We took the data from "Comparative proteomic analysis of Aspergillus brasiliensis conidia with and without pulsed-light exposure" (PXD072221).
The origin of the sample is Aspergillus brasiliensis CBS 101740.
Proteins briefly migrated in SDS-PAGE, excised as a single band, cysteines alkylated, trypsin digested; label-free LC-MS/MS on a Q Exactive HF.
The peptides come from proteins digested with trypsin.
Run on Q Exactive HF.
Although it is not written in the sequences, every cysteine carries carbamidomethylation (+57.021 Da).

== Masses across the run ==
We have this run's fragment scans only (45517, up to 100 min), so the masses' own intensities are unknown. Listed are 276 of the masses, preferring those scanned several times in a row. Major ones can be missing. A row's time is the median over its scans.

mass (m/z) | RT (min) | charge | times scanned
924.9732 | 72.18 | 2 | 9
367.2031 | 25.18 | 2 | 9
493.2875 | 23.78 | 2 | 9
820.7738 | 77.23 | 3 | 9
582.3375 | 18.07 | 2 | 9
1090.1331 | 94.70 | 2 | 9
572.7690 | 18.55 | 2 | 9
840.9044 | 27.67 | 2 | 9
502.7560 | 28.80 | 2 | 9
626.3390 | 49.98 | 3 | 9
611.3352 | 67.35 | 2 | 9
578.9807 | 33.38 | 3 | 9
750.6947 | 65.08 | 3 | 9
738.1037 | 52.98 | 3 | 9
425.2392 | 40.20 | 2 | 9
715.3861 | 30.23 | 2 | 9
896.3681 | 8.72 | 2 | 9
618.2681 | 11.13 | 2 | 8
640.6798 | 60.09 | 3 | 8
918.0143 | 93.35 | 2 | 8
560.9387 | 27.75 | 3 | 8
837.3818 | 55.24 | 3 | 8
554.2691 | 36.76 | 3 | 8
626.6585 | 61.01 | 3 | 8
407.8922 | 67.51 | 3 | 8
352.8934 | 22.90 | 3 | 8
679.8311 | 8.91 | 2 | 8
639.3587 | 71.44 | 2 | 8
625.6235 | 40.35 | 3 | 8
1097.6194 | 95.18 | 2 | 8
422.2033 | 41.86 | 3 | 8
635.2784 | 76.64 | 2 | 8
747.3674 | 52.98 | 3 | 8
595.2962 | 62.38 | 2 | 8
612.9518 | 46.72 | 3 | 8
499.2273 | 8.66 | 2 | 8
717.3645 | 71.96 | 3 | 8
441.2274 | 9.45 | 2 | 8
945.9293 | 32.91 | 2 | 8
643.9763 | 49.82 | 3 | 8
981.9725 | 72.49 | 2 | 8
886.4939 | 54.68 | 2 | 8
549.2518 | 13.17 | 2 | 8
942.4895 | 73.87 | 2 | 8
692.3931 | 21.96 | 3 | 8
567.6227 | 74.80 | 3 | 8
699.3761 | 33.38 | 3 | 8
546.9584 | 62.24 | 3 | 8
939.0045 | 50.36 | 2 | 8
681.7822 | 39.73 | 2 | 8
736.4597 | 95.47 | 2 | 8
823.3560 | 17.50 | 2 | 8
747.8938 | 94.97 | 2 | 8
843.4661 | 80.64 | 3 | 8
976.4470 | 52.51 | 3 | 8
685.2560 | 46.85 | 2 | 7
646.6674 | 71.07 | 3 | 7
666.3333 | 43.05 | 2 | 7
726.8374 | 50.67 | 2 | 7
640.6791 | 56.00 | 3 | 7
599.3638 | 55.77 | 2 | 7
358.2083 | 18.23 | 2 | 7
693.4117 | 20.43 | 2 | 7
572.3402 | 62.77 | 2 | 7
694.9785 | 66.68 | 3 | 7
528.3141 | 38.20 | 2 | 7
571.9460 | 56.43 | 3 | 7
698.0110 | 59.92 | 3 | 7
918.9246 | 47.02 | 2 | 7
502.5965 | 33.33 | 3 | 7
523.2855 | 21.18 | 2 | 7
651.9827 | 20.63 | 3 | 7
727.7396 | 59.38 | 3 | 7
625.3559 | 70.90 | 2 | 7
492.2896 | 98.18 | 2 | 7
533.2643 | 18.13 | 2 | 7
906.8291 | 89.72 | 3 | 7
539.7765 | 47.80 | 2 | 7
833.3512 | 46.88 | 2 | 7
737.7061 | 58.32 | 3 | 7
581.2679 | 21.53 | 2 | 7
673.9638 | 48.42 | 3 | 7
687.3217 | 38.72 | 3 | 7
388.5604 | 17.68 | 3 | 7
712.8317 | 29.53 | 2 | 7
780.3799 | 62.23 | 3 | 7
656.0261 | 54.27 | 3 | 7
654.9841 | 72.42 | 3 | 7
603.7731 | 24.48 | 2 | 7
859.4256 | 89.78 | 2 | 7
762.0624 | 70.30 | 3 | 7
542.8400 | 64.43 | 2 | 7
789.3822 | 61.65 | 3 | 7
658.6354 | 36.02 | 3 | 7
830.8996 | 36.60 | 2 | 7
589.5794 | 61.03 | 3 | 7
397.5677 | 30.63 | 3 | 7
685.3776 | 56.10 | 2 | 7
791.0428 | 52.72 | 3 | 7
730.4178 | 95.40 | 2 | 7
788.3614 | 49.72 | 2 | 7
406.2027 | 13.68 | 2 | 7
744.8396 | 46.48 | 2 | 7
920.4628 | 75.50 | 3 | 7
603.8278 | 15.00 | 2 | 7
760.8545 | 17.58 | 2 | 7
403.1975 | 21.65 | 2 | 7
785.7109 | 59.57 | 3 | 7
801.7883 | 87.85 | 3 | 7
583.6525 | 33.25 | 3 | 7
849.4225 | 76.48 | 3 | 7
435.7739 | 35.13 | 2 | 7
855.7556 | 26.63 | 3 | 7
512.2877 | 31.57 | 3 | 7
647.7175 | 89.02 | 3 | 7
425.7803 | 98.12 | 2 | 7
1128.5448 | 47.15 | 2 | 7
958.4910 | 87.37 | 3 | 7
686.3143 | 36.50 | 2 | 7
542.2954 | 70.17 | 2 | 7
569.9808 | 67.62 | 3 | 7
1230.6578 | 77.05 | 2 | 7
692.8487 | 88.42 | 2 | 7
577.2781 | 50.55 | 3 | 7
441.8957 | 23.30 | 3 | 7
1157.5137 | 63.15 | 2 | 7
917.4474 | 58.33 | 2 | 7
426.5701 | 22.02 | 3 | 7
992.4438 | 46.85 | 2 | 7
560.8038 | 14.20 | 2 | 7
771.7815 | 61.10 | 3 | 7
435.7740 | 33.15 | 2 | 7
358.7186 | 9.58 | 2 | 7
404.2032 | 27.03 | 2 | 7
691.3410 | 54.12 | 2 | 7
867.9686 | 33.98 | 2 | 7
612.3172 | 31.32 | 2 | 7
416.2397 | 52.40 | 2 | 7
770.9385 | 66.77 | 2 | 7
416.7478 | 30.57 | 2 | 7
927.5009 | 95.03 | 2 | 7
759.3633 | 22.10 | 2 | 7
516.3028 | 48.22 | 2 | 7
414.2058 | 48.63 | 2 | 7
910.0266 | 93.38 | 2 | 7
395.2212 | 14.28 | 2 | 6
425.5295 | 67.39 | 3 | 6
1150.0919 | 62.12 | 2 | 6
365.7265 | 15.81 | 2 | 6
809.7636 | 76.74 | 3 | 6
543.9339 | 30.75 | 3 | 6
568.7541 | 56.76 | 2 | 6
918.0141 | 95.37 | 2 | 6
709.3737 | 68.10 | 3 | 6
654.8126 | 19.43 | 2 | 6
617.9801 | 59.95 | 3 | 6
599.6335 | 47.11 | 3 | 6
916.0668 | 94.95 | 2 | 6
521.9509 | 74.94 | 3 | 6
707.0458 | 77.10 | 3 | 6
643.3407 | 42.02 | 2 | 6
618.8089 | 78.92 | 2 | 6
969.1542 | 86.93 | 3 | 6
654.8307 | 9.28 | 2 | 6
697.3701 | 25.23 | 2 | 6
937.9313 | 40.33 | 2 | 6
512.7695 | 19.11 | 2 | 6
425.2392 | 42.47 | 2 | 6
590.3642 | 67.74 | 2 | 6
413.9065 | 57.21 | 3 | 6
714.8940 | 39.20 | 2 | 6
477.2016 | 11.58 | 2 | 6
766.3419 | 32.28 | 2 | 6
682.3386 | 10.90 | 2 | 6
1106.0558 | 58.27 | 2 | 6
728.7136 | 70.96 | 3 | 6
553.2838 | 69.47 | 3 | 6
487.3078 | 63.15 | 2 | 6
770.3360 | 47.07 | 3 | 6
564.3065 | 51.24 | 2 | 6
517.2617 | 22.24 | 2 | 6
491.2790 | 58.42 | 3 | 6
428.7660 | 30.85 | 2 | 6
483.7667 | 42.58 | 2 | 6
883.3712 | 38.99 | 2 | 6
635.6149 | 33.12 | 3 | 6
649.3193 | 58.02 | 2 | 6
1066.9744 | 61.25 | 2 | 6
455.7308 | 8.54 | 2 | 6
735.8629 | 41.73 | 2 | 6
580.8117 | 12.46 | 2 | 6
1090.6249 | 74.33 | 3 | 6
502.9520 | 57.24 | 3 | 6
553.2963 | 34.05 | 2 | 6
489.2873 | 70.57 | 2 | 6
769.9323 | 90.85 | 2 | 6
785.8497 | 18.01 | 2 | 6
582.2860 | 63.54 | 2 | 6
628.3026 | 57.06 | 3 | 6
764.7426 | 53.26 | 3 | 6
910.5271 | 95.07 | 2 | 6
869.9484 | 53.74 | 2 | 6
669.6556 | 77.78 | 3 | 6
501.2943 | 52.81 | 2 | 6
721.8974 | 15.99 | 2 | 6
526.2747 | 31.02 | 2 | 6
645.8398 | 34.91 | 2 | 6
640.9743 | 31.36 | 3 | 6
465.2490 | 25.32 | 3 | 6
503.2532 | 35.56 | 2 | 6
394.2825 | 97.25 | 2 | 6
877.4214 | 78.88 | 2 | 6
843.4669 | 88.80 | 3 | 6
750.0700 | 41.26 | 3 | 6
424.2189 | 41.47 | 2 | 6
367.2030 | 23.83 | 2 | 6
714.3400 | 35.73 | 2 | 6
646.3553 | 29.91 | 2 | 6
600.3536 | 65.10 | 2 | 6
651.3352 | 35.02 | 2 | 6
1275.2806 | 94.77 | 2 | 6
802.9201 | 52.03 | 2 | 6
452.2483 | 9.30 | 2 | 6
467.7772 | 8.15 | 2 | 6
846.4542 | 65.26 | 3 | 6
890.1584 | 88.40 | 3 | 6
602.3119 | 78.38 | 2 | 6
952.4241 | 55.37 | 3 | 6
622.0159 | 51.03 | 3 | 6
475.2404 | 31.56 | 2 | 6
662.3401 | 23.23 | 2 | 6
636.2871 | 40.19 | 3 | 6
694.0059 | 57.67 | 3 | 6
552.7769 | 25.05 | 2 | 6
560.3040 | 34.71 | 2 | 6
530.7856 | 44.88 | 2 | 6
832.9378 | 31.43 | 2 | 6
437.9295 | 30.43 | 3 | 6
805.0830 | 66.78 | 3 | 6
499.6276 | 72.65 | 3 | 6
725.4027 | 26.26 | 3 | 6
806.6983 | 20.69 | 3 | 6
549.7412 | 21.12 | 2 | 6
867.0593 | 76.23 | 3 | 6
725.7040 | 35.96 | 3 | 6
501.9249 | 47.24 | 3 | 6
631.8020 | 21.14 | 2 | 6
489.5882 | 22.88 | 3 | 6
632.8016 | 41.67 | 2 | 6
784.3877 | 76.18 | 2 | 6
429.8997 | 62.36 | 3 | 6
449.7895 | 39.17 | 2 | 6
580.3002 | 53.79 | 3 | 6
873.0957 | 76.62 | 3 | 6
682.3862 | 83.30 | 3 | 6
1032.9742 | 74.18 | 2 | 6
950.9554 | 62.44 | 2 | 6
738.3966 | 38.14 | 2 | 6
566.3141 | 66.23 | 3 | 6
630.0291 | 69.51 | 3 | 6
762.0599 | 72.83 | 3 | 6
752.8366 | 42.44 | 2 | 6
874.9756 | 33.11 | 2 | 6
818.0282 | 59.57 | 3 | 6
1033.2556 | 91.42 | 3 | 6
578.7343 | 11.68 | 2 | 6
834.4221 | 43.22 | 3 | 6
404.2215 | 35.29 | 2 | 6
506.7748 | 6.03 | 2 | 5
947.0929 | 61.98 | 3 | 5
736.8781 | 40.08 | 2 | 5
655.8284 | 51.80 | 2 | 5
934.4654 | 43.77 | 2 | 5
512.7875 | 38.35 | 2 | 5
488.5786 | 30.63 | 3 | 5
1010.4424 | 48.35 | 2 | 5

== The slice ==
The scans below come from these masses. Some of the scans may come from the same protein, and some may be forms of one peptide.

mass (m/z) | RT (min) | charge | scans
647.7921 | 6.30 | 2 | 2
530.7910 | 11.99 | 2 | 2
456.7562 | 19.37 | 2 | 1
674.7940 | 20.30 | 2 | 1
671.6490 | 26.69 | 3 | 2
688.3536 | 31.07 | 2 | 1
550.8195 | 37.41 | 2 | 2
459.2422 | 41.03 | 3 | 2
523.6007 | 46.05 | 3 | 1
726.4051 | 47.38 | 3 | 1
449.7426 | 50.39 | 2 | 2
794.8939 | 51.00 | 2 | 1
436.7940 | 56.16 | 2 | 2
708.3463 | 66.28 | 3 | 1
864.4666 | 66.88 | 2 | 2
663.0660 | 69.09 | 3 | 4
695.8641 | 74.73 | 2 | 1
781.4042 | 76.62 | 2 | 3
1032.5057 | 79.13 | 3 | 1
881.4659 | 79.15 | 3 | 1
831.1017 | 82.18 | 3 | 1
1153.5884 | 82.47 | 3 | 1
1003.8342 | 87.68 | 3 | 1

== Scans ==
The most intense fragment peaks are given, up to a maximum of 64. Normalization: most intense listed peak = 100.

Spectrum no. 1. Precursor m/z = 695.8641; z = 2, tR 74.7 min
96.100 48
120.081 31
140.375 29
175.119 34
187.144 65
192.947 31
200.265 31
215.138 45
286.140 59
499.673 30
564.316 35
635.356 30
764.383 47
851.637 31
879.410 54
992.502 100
Assignment: VGEILDEALFER, probability 99%
From: Adenylosuccinate synthetase (ASPBRDRAFT_52378, A0A1L9URJ0)
Peak annotations:
992.50 y8
286.14 b3
879.41 y7
764.38 y6
564.32 y4
175.12 y1
120.08 imm. F
635.36 y5

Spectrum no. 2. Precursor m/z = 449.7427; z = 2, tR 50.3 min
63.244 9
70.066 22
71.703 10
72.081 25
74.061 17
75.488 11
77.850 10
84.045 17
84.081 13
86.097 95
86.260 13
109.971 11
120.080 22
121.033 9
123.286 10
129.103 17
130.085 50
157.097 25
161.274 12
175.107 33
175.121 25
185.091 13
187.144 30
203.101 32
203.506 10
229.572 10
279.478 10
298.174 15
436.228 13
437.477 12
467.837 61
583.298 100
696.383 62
Assignment: TTIFNFR, probability 98%
From: Eukaryotic translation initiation factor 2A (ASPBRDRAFT_191577, A0A1L9V321)
Peak annotations:
583.30 y4
86.10 imm. L/I
696.38 y5
175.11 a2
203.10 b2
175.12 y1
120.08 imm. F
74.06 a1
298.17 b3-H2O
185.09 b2-H2O
436.23 y3

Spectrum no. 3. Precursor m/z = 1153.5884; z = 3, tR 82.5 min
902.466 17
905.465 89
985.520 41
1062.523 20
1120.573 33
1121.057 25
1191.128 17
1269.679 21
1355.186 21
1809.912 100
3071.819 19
Assignment: STFATQ(deam)LGLDLAPSFVPGTGDIAAAAPFHQTSIR, probability 30%; else STFATQLGLDLAPSFVPGTGDIAAAAPFHQTSIR via the M+1 peak, probability 30%
The 1 Da shift has two readings: isotope or deamidation.
From: FAD/NAD(P)-binding domain-containing protein (ASPBRDRAFT_129665, A0A1L9UEP9), if the peptide is right
Peak annotations (top candidate):
1809.91 y18
905.47 y18 2+
985.52 y8
1120.57 y22 2+
1269.68 y12
1355.19 y27 2+
902.47 b9-H2O

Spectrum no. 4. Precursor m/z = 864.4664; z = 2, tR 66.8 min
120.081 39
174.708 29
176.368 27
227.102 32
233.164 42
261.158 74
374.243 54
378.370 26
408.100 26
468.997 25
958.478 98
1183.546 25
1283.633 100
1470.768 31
Assignment: FLLAPEVPAEVQESAK, probability 90%
From: valine--tRNA ligase (ASPBRDRAFT_65403, A0A1L9UJ30)
Peak annotations:
1283.63 y12
958.48 y9
261.16 b2
374.24 b3
233.16 a2
120.08 imm. F
227.10 int(PE)

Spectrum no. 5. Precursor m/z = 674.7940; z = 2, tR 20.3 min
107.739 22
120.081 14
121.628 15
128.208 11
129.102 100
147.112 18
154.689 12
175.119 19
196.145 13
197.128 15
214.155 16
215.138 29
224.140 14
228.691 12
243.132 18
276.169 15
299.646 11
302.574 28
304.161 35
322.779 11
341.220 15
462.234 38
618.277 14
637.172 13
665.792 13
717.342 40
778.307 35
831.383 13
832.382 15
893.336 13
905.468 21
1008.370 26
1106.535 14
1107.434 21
Assignment: QLVDDCAAGDER, probability 99%
From: J domain-containing protein (ASPBRDRAFT_36090, A0A1L9UZ19)
Peak annotations:
304.16 y2
778.31 y7
1008.37 y9
1107.43 y10
175.12 y1
214.16 a2
341.22 b3
224.14 b2-H2O
618.28 y6
665.79 precursor-H2O 2+
893.34 y8

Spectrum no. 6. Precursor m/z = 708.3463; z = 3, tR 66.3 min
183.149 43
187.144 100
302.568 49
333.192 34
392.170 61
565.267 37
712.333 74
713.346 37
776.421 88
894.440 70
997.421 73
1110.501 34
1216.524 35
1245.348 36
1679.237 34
Assignment: AHNLEFISVLNDDGTFNSK via the M+2 peak, probability 60%
From: valine--tRNA ligase (ASPBRDRAFT_65403, A0A1L9UJ30), if the peptide is right
Peak annotations:
712.33 b6
997.42 y9
894.44 b8-H2O
565.27 b5
1110.50 y10

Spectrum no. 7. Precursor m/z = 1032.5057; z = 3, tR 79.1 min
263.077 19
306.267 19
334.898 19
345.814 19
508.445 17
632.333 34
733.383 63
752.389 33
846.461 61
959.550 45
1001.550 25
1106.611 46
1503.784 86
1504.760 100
Assignment: IATVEASNASVCNWSPDGQFILTATTSPR via the M+2 peak, probability 55%
From: Eukaryotic translation initiation factor 2A (ASPBRDRAFT_191577, A0A1L9V321), if the peptide is right
Peak annotations:
1503.78 y14
733.38 y7
846.46 y8
1106.61 y10
959.55 y9
632.33 y6
752.39 y14 2+

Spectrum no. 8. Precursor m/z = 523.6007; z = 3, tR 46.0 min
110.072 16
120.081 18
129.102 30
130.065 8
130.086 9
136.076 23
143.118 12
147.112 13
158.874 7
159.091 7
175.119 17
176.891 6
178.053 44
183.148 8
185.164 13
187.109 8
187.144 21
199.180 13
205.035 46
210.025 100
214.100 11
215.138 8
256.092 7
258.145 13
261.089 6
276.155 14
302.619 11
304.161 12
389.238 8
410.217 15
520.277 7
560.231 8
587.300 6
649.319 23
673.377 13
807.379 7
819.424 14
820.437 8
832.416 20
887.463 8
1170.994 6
Assignment: TLKEDYGIEMIEK, probability 99%
From: Saccharopine dehydrogenase [NADP(+), L-glutamate-forming] (ASPBRDRAFT_75673, A0A1L9UHD6)
Peak annotations:
129.10 y1-H2O
649.32 y5
136.08 imm. Y
187.14 a2
410.22 y7 2+
819.42 y7
276.16 y2
258.15 y2-H2O
147.11 y1
130.09 y1-NH3
215.14 b2
389.24 y3
807.38 b7
520.28 y4
587.30 b5

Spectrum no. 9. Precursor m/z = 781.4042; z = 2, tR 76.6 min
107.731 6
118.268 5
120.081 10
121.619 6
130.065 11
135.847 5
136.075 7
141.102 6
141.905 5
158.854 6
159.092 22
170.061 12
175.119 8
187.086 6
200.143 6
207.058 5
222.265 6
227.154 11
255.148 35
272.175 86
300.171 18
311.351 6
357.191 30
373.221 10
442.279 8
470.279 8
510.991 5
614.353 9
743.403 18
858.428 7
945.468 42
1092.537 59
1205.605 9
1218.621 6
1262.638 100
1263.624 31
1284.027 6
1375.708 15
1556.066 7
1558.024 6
Assignment: WIGLFSDEQITPR, probability 99%
From: Saccharopine dehydrogenase [NADP(+), L-glutamate-forming] (ASPBRDRAFT_75673, A0A1L9UHD6)
Peak annotations:
1262.64 y11
272.18 y2
1092.54 y9
945.47 y8
255.15 y2-NH3
357.19 b3
159.09 imm. W
743.40 y6
300.17 b2
1375.71 y12
373.22 y3
120.08 imm. F
1205.61 y10
614.35 y5
175.12 y1
442.28 a4
470.28 b4
858.43 y7

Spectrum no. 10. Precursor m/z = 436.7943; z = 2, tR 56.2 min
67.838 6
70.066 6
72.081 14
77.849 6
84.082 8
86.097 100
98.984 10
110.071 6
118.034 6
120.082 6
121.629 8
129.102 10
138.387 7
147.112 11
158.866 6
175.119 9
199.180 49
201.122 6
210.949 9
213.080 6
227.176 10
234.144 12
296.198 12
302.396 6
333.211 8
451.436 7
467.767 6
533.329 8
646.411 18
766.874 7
Assignment: LLLSLVSK, probability 98%
From: Mannosyl-oligosaccharide glucosidase (ASPBRDRAFT_116955, A0A1L9UXF9)
Peak annotations:
86.10 imm. L/I
199.18 a2
646.41 y6
72.08 imm. V
234.14 y2
147.11 y1
129.10 y1-H2O
227.18 b2
533.33 y5
84.08 imm. K-NH3
333.21 y3
201.12 int(LS)

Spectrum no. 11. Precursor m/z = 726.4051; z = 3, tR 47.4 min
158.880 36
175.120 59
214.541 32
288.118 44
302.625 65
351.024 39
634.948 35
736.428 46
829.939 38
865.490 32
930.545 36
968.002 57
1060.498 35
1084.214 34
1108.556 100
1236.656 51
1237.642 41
Assignment: KLSEALAQVKDEQSYIVVR via the M+1 peak, probability 90%
From: GOLD domain-containing protein (ASPBRDRAFT_41550, A0A1L9UQI3)
Peak annotations:
1108.56 y9
175.12 y1
968.00 y17 2+
1236.66 y10
736.43 y6
288.12 int(SEA)

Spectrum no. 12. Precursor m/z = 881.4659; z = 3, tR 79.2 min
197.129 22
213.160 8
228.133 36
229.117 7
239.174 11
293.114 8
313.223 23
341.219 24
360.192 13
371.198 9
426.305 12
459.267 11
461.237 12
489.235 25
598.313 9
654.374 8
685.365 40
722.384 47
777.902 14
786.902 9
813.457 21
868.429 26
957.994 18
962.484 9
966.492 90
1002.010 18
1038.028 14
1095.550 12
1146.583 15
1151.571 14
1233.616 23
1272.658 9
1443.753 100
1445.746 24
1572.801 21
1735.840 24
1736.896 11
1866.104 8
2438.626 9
Assignment: GIGILDAAPVYEPLSGFEKPEGNLR, probability 99%
From: Eukaryotic translation initiation factor 2A (ASPBRDRAFT_191577, A0A1L9V321)
Peak annotations:
1443.75 y13
966.49 y17 2+
722.38 y13 2+
685.37 y6
228.13 b3
868.43 y15 2+
489.24 int(PVYE)
341.22 b4
1735.84 y15
1233.62 y11
313.22 a4
197.13 int(PV)
1572.80 y14
813.46 y7
957.99 y17-NH3 2+
1002.01 y18 2+
1146.58 y10
1151.57 y21 2+
777.90 y14-H2O 2+
360.19 int(PVY)
459.27 y4
786.90 y14 2+
293.11 int(YE)
229.12 int(LD)

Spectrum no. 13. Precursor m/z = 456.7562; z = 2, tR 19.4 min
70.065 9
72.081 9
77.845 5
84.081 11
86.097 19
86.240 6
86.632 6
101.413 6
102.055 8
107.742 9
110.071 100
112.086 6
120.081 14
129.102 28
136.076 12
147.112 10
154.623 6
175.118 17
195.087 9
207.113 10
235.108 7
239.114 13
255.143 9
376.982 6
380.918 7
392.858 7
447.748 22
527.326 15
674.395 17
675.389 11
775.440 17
Assignment: HTFALAPR, probability 98%
From: Eukaryotic translation initiation factor 2A (ASPBRDRAFT_191577, A0A1L9V321)
Peak annotations:
110.07 imm. H
447.75 precursor-H2O 2+
86.10 imm. L/I
674.40 y6
775.44 y7
175.12 y1
527.33 y5
120.08 imm. F
239.11 b2
255.14 y2-NH3
70.07 imm. P
112.09 imm. R-NH3

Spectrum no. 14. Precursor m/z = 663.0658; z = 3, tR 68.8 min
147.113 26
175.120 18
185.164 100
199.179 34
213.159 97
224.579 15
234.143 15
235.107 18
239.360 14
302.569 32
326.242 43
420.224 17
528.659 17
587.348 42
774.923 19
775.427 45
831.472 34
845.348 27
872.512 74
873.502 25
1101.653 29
Assignment: VLLLGSGFVTKPTVEVLSK, probability 90%
From: Saccharopine dehydrogenase [NADP(+), L-glutamate-forming] (ASPBRDRAFT_75673, A0A1L9UHD6)
Peak annotations:
185.16 a2
213.16 b2
872.51 y8
326.24 b3
831.47 y16 2+
1101.65 y10
147.11 y1
774.92 y15 2+
234.14 y2

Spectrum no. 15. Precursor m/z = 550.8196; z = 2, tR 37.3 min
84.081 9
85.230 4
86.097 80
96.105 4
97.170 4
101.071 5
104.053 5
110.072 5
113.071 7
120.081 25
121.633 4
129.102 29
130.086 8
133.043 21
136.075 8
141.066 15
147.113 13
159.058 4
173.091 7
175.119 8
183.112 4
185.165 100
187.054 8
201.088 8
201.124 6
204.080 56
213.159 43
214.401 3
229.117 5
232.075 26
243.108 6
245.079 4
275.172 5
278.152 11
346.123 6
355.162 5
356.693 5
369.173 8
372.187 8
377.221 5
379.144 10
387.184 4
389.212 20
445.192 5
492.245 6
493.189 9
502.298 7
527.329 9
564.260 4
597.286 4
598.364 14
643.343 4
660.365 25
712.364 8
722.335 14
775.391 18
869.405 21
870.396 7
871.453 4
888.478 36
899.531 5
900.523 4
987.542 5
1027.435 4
Assignment: LVLDGTINQK, probability 99%
From: Saccharopine dehydrogenase [NADP(+), L-glutamate-forming] (ASPBRDRAFT_75673, A0A1L9UHD6)
Peak annotations:
185.17 a2
86.10 imm. L/I
213.16 b2
888.48 y8
129.10 y1-H2O
660.37 y6
389.21 y3
775.39 y7
147.11 y1
84.08 imm. K-NH3
372.19 y3-NH3
130.09 y1-NH3
502.30 y4
201.12 int(LD-CO)
243.11 int(NQ)
229.12 int(LD)
275.17 y2
101.07 imm. Q
987.54 y9
387.18 int(LDGT)
871.45 y8-NH3
643.34 y6-NH3
Probable co-eluting peptide: CAFTEDVMK (2+), giving b2 232.08, y2 278.15, y3 377.22, b3 379.14, y4 492.25, y6 722.34, y7 869.41

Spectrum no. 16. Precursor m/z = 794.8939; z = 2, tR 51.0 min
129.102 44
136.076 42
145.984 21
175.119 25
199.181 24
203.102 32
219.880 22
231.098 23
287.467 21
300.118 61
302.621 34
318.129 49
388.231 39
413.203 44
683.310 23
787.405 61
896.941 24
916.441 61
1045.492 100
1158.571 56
Assignment: TESLLEEGNLDAAAR, probability 99%
From: MICOS complex subunit MIC60 (ASPBRDRAFT_75860, A0A1L9UHW4)
Peak annotations:
1045.49 y10
300.12 b3-H2O
787.41 y8
916.44 y9
1158.57 y11
318.13 b3
413.20 b4-H2O
388.23 y4
203.10 a2
175.12 y1
231.10 b2

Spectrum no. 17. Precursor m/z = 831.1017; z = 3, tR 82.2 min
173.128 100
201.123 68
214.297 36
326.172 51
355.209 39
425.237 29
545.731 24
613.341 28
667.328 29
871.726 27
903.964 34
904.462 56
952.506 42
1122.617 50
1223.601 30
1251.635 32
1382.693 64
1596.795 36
Assignment: SLGNVVDPLDVMEGIQLQDLHAK, probability 90%
From: valine--tRNA ligase (ASPBRDRAFT_65403, A0A1L9UJ30)
Peak annotations:
173.13 a2
201.12 b2
1382.69 y12
904.46 y16 2+ iso1
1122.62 y10
952.51 y8
355.21 y3
1596.80 y14
903.96 y16 2+
1251.64 y11
1223.60 b12-NH3
425.24 int(VDPL)
667.33 b7-H2O

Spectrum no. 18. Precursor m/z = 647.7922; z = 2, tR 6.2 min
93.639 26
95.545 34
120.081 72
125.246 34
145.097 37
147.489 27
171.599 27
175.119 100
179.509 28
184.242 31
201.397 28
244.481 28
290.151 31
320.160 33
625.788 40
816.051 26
Assignment: TAFANNDDRDR, probability 30%
From: Saccharopine dehydrogenase [NADP(+), L-glutamate-forming] (ASPBRDRAFT_75673, A0A1L9UHD6), if the peptide is right
Peak annotations:
175.12 y1
120.08 imm. F
145.10 a2
320.16 b3
290.15 y2

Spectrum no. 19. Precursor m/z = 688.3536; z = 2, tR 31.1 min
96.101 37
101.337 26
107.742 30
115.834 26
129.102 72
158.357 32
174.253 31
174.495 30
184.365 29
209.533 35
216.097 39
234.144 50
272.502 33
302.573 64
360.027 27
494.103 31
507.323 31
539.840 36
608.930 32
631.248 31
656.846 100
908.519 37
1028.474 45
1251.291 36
Assignment: SQDHYQVLGLSK via the M+1 peak, probability 70%
From: J domain-containing protein (ASPBRDRAFT_36090, A0A1L9UZ19), if the peptide is right
Peak annotations:
129.10 y1-H2O
234.14 y2
1028.47 b9
216.10 b2
631.25 b5

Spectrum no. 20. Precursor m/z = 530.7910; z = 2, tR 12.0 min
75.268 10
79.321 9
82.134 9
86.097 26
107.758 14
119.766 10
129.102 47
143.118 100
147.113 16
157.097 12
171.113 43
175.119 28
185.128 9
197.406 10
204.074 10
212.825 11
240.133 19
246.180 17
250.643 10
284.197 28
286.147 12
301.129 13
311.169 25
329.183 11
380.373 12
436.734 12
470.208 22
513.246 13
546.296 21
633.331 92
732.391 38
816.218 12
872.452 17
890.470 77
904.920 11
Assignment: AVGTVSAATQR, probability 99%
From: J domain-containing protein (ASPBRDRAFT_36090, A0A1L9UZ19)
Peak annotations:
143.12 a2
633.33 y6
890.47 y9
129.10 int(VG-CO)
171.11 b2
732.39 y7
175.12 y1
311.17 b4-H2O
546.30 y5
872.45 y9-H2O
157.10 int(VG)
436.73 y9-H2O 2+
286.15 y2-NH3
329.18 b4

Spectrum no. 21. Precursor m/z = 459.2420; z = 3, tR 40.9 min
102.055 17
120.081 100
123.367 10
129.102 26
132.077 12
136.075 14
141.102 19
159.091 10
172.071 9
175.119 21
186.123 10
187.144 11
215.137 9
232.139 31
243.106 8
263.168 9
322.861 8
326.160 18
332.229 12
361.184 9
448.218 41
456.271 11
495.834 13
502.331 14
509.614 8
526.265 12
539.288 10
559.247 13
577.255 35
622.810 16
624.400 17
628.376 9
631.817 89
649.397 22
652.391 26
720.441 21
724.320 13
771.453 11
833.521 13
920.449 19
Assignment: LWRPVFESEGR, probability 99%
From: J domain-containing protein (ASPBRDRAFT_36090, A0A1L9UZ19)
Peak annotations:
120.08 imm. F
631.82 y10 2+
448.22 y4
577.26 y5
232.14 y2
652.39 b5
175.12 y1
920.45 y8
102.06 imm. E
624.40 a5
622.81 y10-H2O 2+
559.25 y5-H2O
724.32 y6
456.27 b3
159.09 imm. W
361.18 y3
Probable co-eluting peptide: NQSTIIAFAVGKK (3+), giving b2 243.11, y3 332.23, y5 502.33, y7 720.44, y8 833.52

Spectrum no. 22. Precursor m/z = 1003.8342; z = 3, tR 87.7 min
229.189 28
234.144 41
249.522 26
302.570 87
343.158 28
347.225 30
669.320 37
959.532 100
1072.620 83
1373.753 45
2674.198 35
Assignment: EVNYFGEGGEPSAAQVDSVLGDVDLIISK via the M+1 peak, probability 60%
From: J domain-containing protein (ASPBRDRAFT_36090, A0A1L9UZ19), if the peptide is right
Peak annotations:
959.53 y9
1072.62 y10
1373.75 y13
234.14 y2
347.23 y3
343.16 b3

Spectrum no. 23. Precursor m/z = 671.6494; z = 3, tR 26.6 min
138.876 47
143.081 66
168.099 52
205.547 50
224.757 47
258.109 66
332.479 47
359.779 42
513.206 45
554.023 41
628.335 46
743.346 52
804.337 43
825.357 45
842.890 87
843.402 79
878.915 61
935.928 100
Assignment: AADAAQYREEFEAEREK, probability 90%
From: MICOS complex subunit MIC60 (ASPBRDRAFT_75860, A0A1L9UHW4)
Peak annotations:
935.93 y15 2+
842.89 y13 2+
143.08 b2
258.11 b3
743.35 y11 2+

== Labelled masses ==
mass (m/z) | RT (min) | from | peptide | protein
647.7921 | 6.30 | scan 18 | TAFANNDDRDR (only a guess) | Saccharopine dehydrogenase [NADP(+), L-glutamate-forming] (A0A1L9UHD6), if the peptide is right
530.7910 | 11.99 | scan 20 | AVGTVSAATQR | J domain-containing protein (A0A1L9UZ19)
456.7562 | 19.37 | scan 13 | HTFALAPR | Eukaryotic translation initiation factor 2A (A0A1L9V321)
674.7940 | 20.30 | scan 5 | QLVDDCAAGDER | J domain-containing protein (A0A1L9UZ19)
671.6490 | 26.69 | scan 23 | AADAAQYREEFEAEREK | MICOS complex subunit MIC60 (A0A1L9UHW4)
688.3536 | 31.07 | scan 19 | SQDHYQVLGLSK via the M+1 peak (uncertain) | J domain-containing protein (A0A1L9UZ19), if the peptide is right
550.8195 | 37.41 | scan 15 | LVLDGTINQK | Saccharopine dehydrogenase [NADP(+), L-glutamate-forming] (A0A1L9UHD6)
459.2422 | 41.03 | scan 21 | LWRPVFESEGR | J domain-containing protein (A0A1L9UZ19)
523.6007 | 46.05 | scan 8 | TLKEDYGIEMIEK | Saccharopine dehydrogenase [NADP(+), L-glutamate-forming] (A0A1L9UHD6)
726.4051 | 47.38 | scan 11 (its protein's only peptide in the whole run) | KLSEALAQVKDEQSYIVVR via the M+1 peak | GOLD domain-containing protein (A0A1L9UQI3) (rests on one peptide)
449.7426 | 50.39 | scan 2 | TTIFNFR | Eukaryotic translation initiation factor 2A (A0A1L9V321)
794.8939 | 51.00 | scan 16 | TESLLEEGNLDAAAR | MICOS complex subunit MIC60 (A0A1L9UHW4)
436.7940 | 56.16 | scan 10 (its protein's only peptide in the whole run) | LLLSLVSK | Mannosyl-oligosaccharide glucosidase (A0A1L9UXF9) (rests on one peptide)
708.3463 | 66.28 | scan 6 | AHNLEFISVLNDDGTFNSK via the M+2 peak (uncertain) | valine--tRNA ligase (A0A1L9UJ30), if the peptide is right
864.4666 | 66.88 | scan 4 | FLLAPEVPAEVQESAK | valine--tRNA ligase (A0A1L9UJ30)
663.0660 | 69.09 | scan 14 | VLLLGSGFVTKPTVEVLSK | Saccharopine dehydrogenase [NADP(+), L-glutamate-forming] (A0A1L9UHD6)
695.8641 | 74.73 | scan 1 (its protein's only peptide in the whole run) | VGEILDEALFER | Adenylosuccinate synthetase (A0A1L9URJ0) (rests on one peptide)
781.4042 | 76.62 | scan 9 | WIGLFSDEQITPR | Saccharopine dehydrogenase [NADP(+), L-glutamate-forming] (A0A1L9UHD6)
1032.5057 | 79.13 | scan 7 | IATVEASNASVCNWSPDGQFILTATTSPR via the M+2 peak (uncertain) | Eukaryotic translation initiation factor 2A (A0A1L9V321), if the peptide is right
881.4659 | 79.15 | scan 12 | GIGILDAAPVYEPLSGFEKPEGNLR | Eukaryotic translation initiation factor 2A (A0A1L9V321)
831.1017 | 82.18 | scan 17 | SLGNVVDPLDVMEGIQLQDLHAK | valine--tRNA ligase (A0A1L9UJ30)
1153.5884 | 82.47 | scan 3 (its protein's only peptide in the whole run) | STFATQ(deam)LGLDLAPSFVPGTGDIAAAAPFHQTSIR (only a guess) | FAD/NAD(P)-binding domain-containing protein (A0A1L9UEP9), if the peptide is right (rests on one peptide)
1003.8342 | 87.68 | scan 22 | EVNYFGEGGEPSAAQVDSVLGDVDLIISK via the M+1 peak (uncertain) | J domain-containing protein (A0A1L9UZ19), if the peptide is right

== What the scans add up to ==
- Scans 2, 12 and 13: 3 peptides of Eukaryotic translation initiation factor 2A (ASPBRDRAFT_191577, A0A1L9V321). These scans cover residues 14-38, 300-306 and 311-318 of its 673 residues. Scan 7 may belong here too.
- Scans 4 and 17: 2 peptides of valine--tRNA ligase (ASPBRDRAFT_65403, A0A1L9UJ30). These scans cover residues 653-675 and 819-834 of its 1397 residues. Scan 6 may belong here too.
- Scans 5, 20 and 21: 3 peptides of J domain-containing protein (ASPBRDRAFT_36090, A0A1L9UZ19). These scans cover residues 26-36, 193-203 and 280-291 of its 447 residues. Scans 19 and 22 may belong here too.
- Scans 8, 9, 14 and 15: 4 peptides of Saccharopine dehydrogenase [NADP(+), L-glutamate-forming] (ASPBRDRAFT_75673, A0A1L9UHD6). These scans cover residues 8-26, 323-335, 408-417 and 434-446 of its 448 residues. Scan 18 may belong here too.
- Scans 16 and 23: 2 peptides of MICOS complex subunit MIC60 (ASPBRDRAFT_75860, A0A1L9UHW4). These scans cover residues 358-374 and 576-590 of its 1825 residues.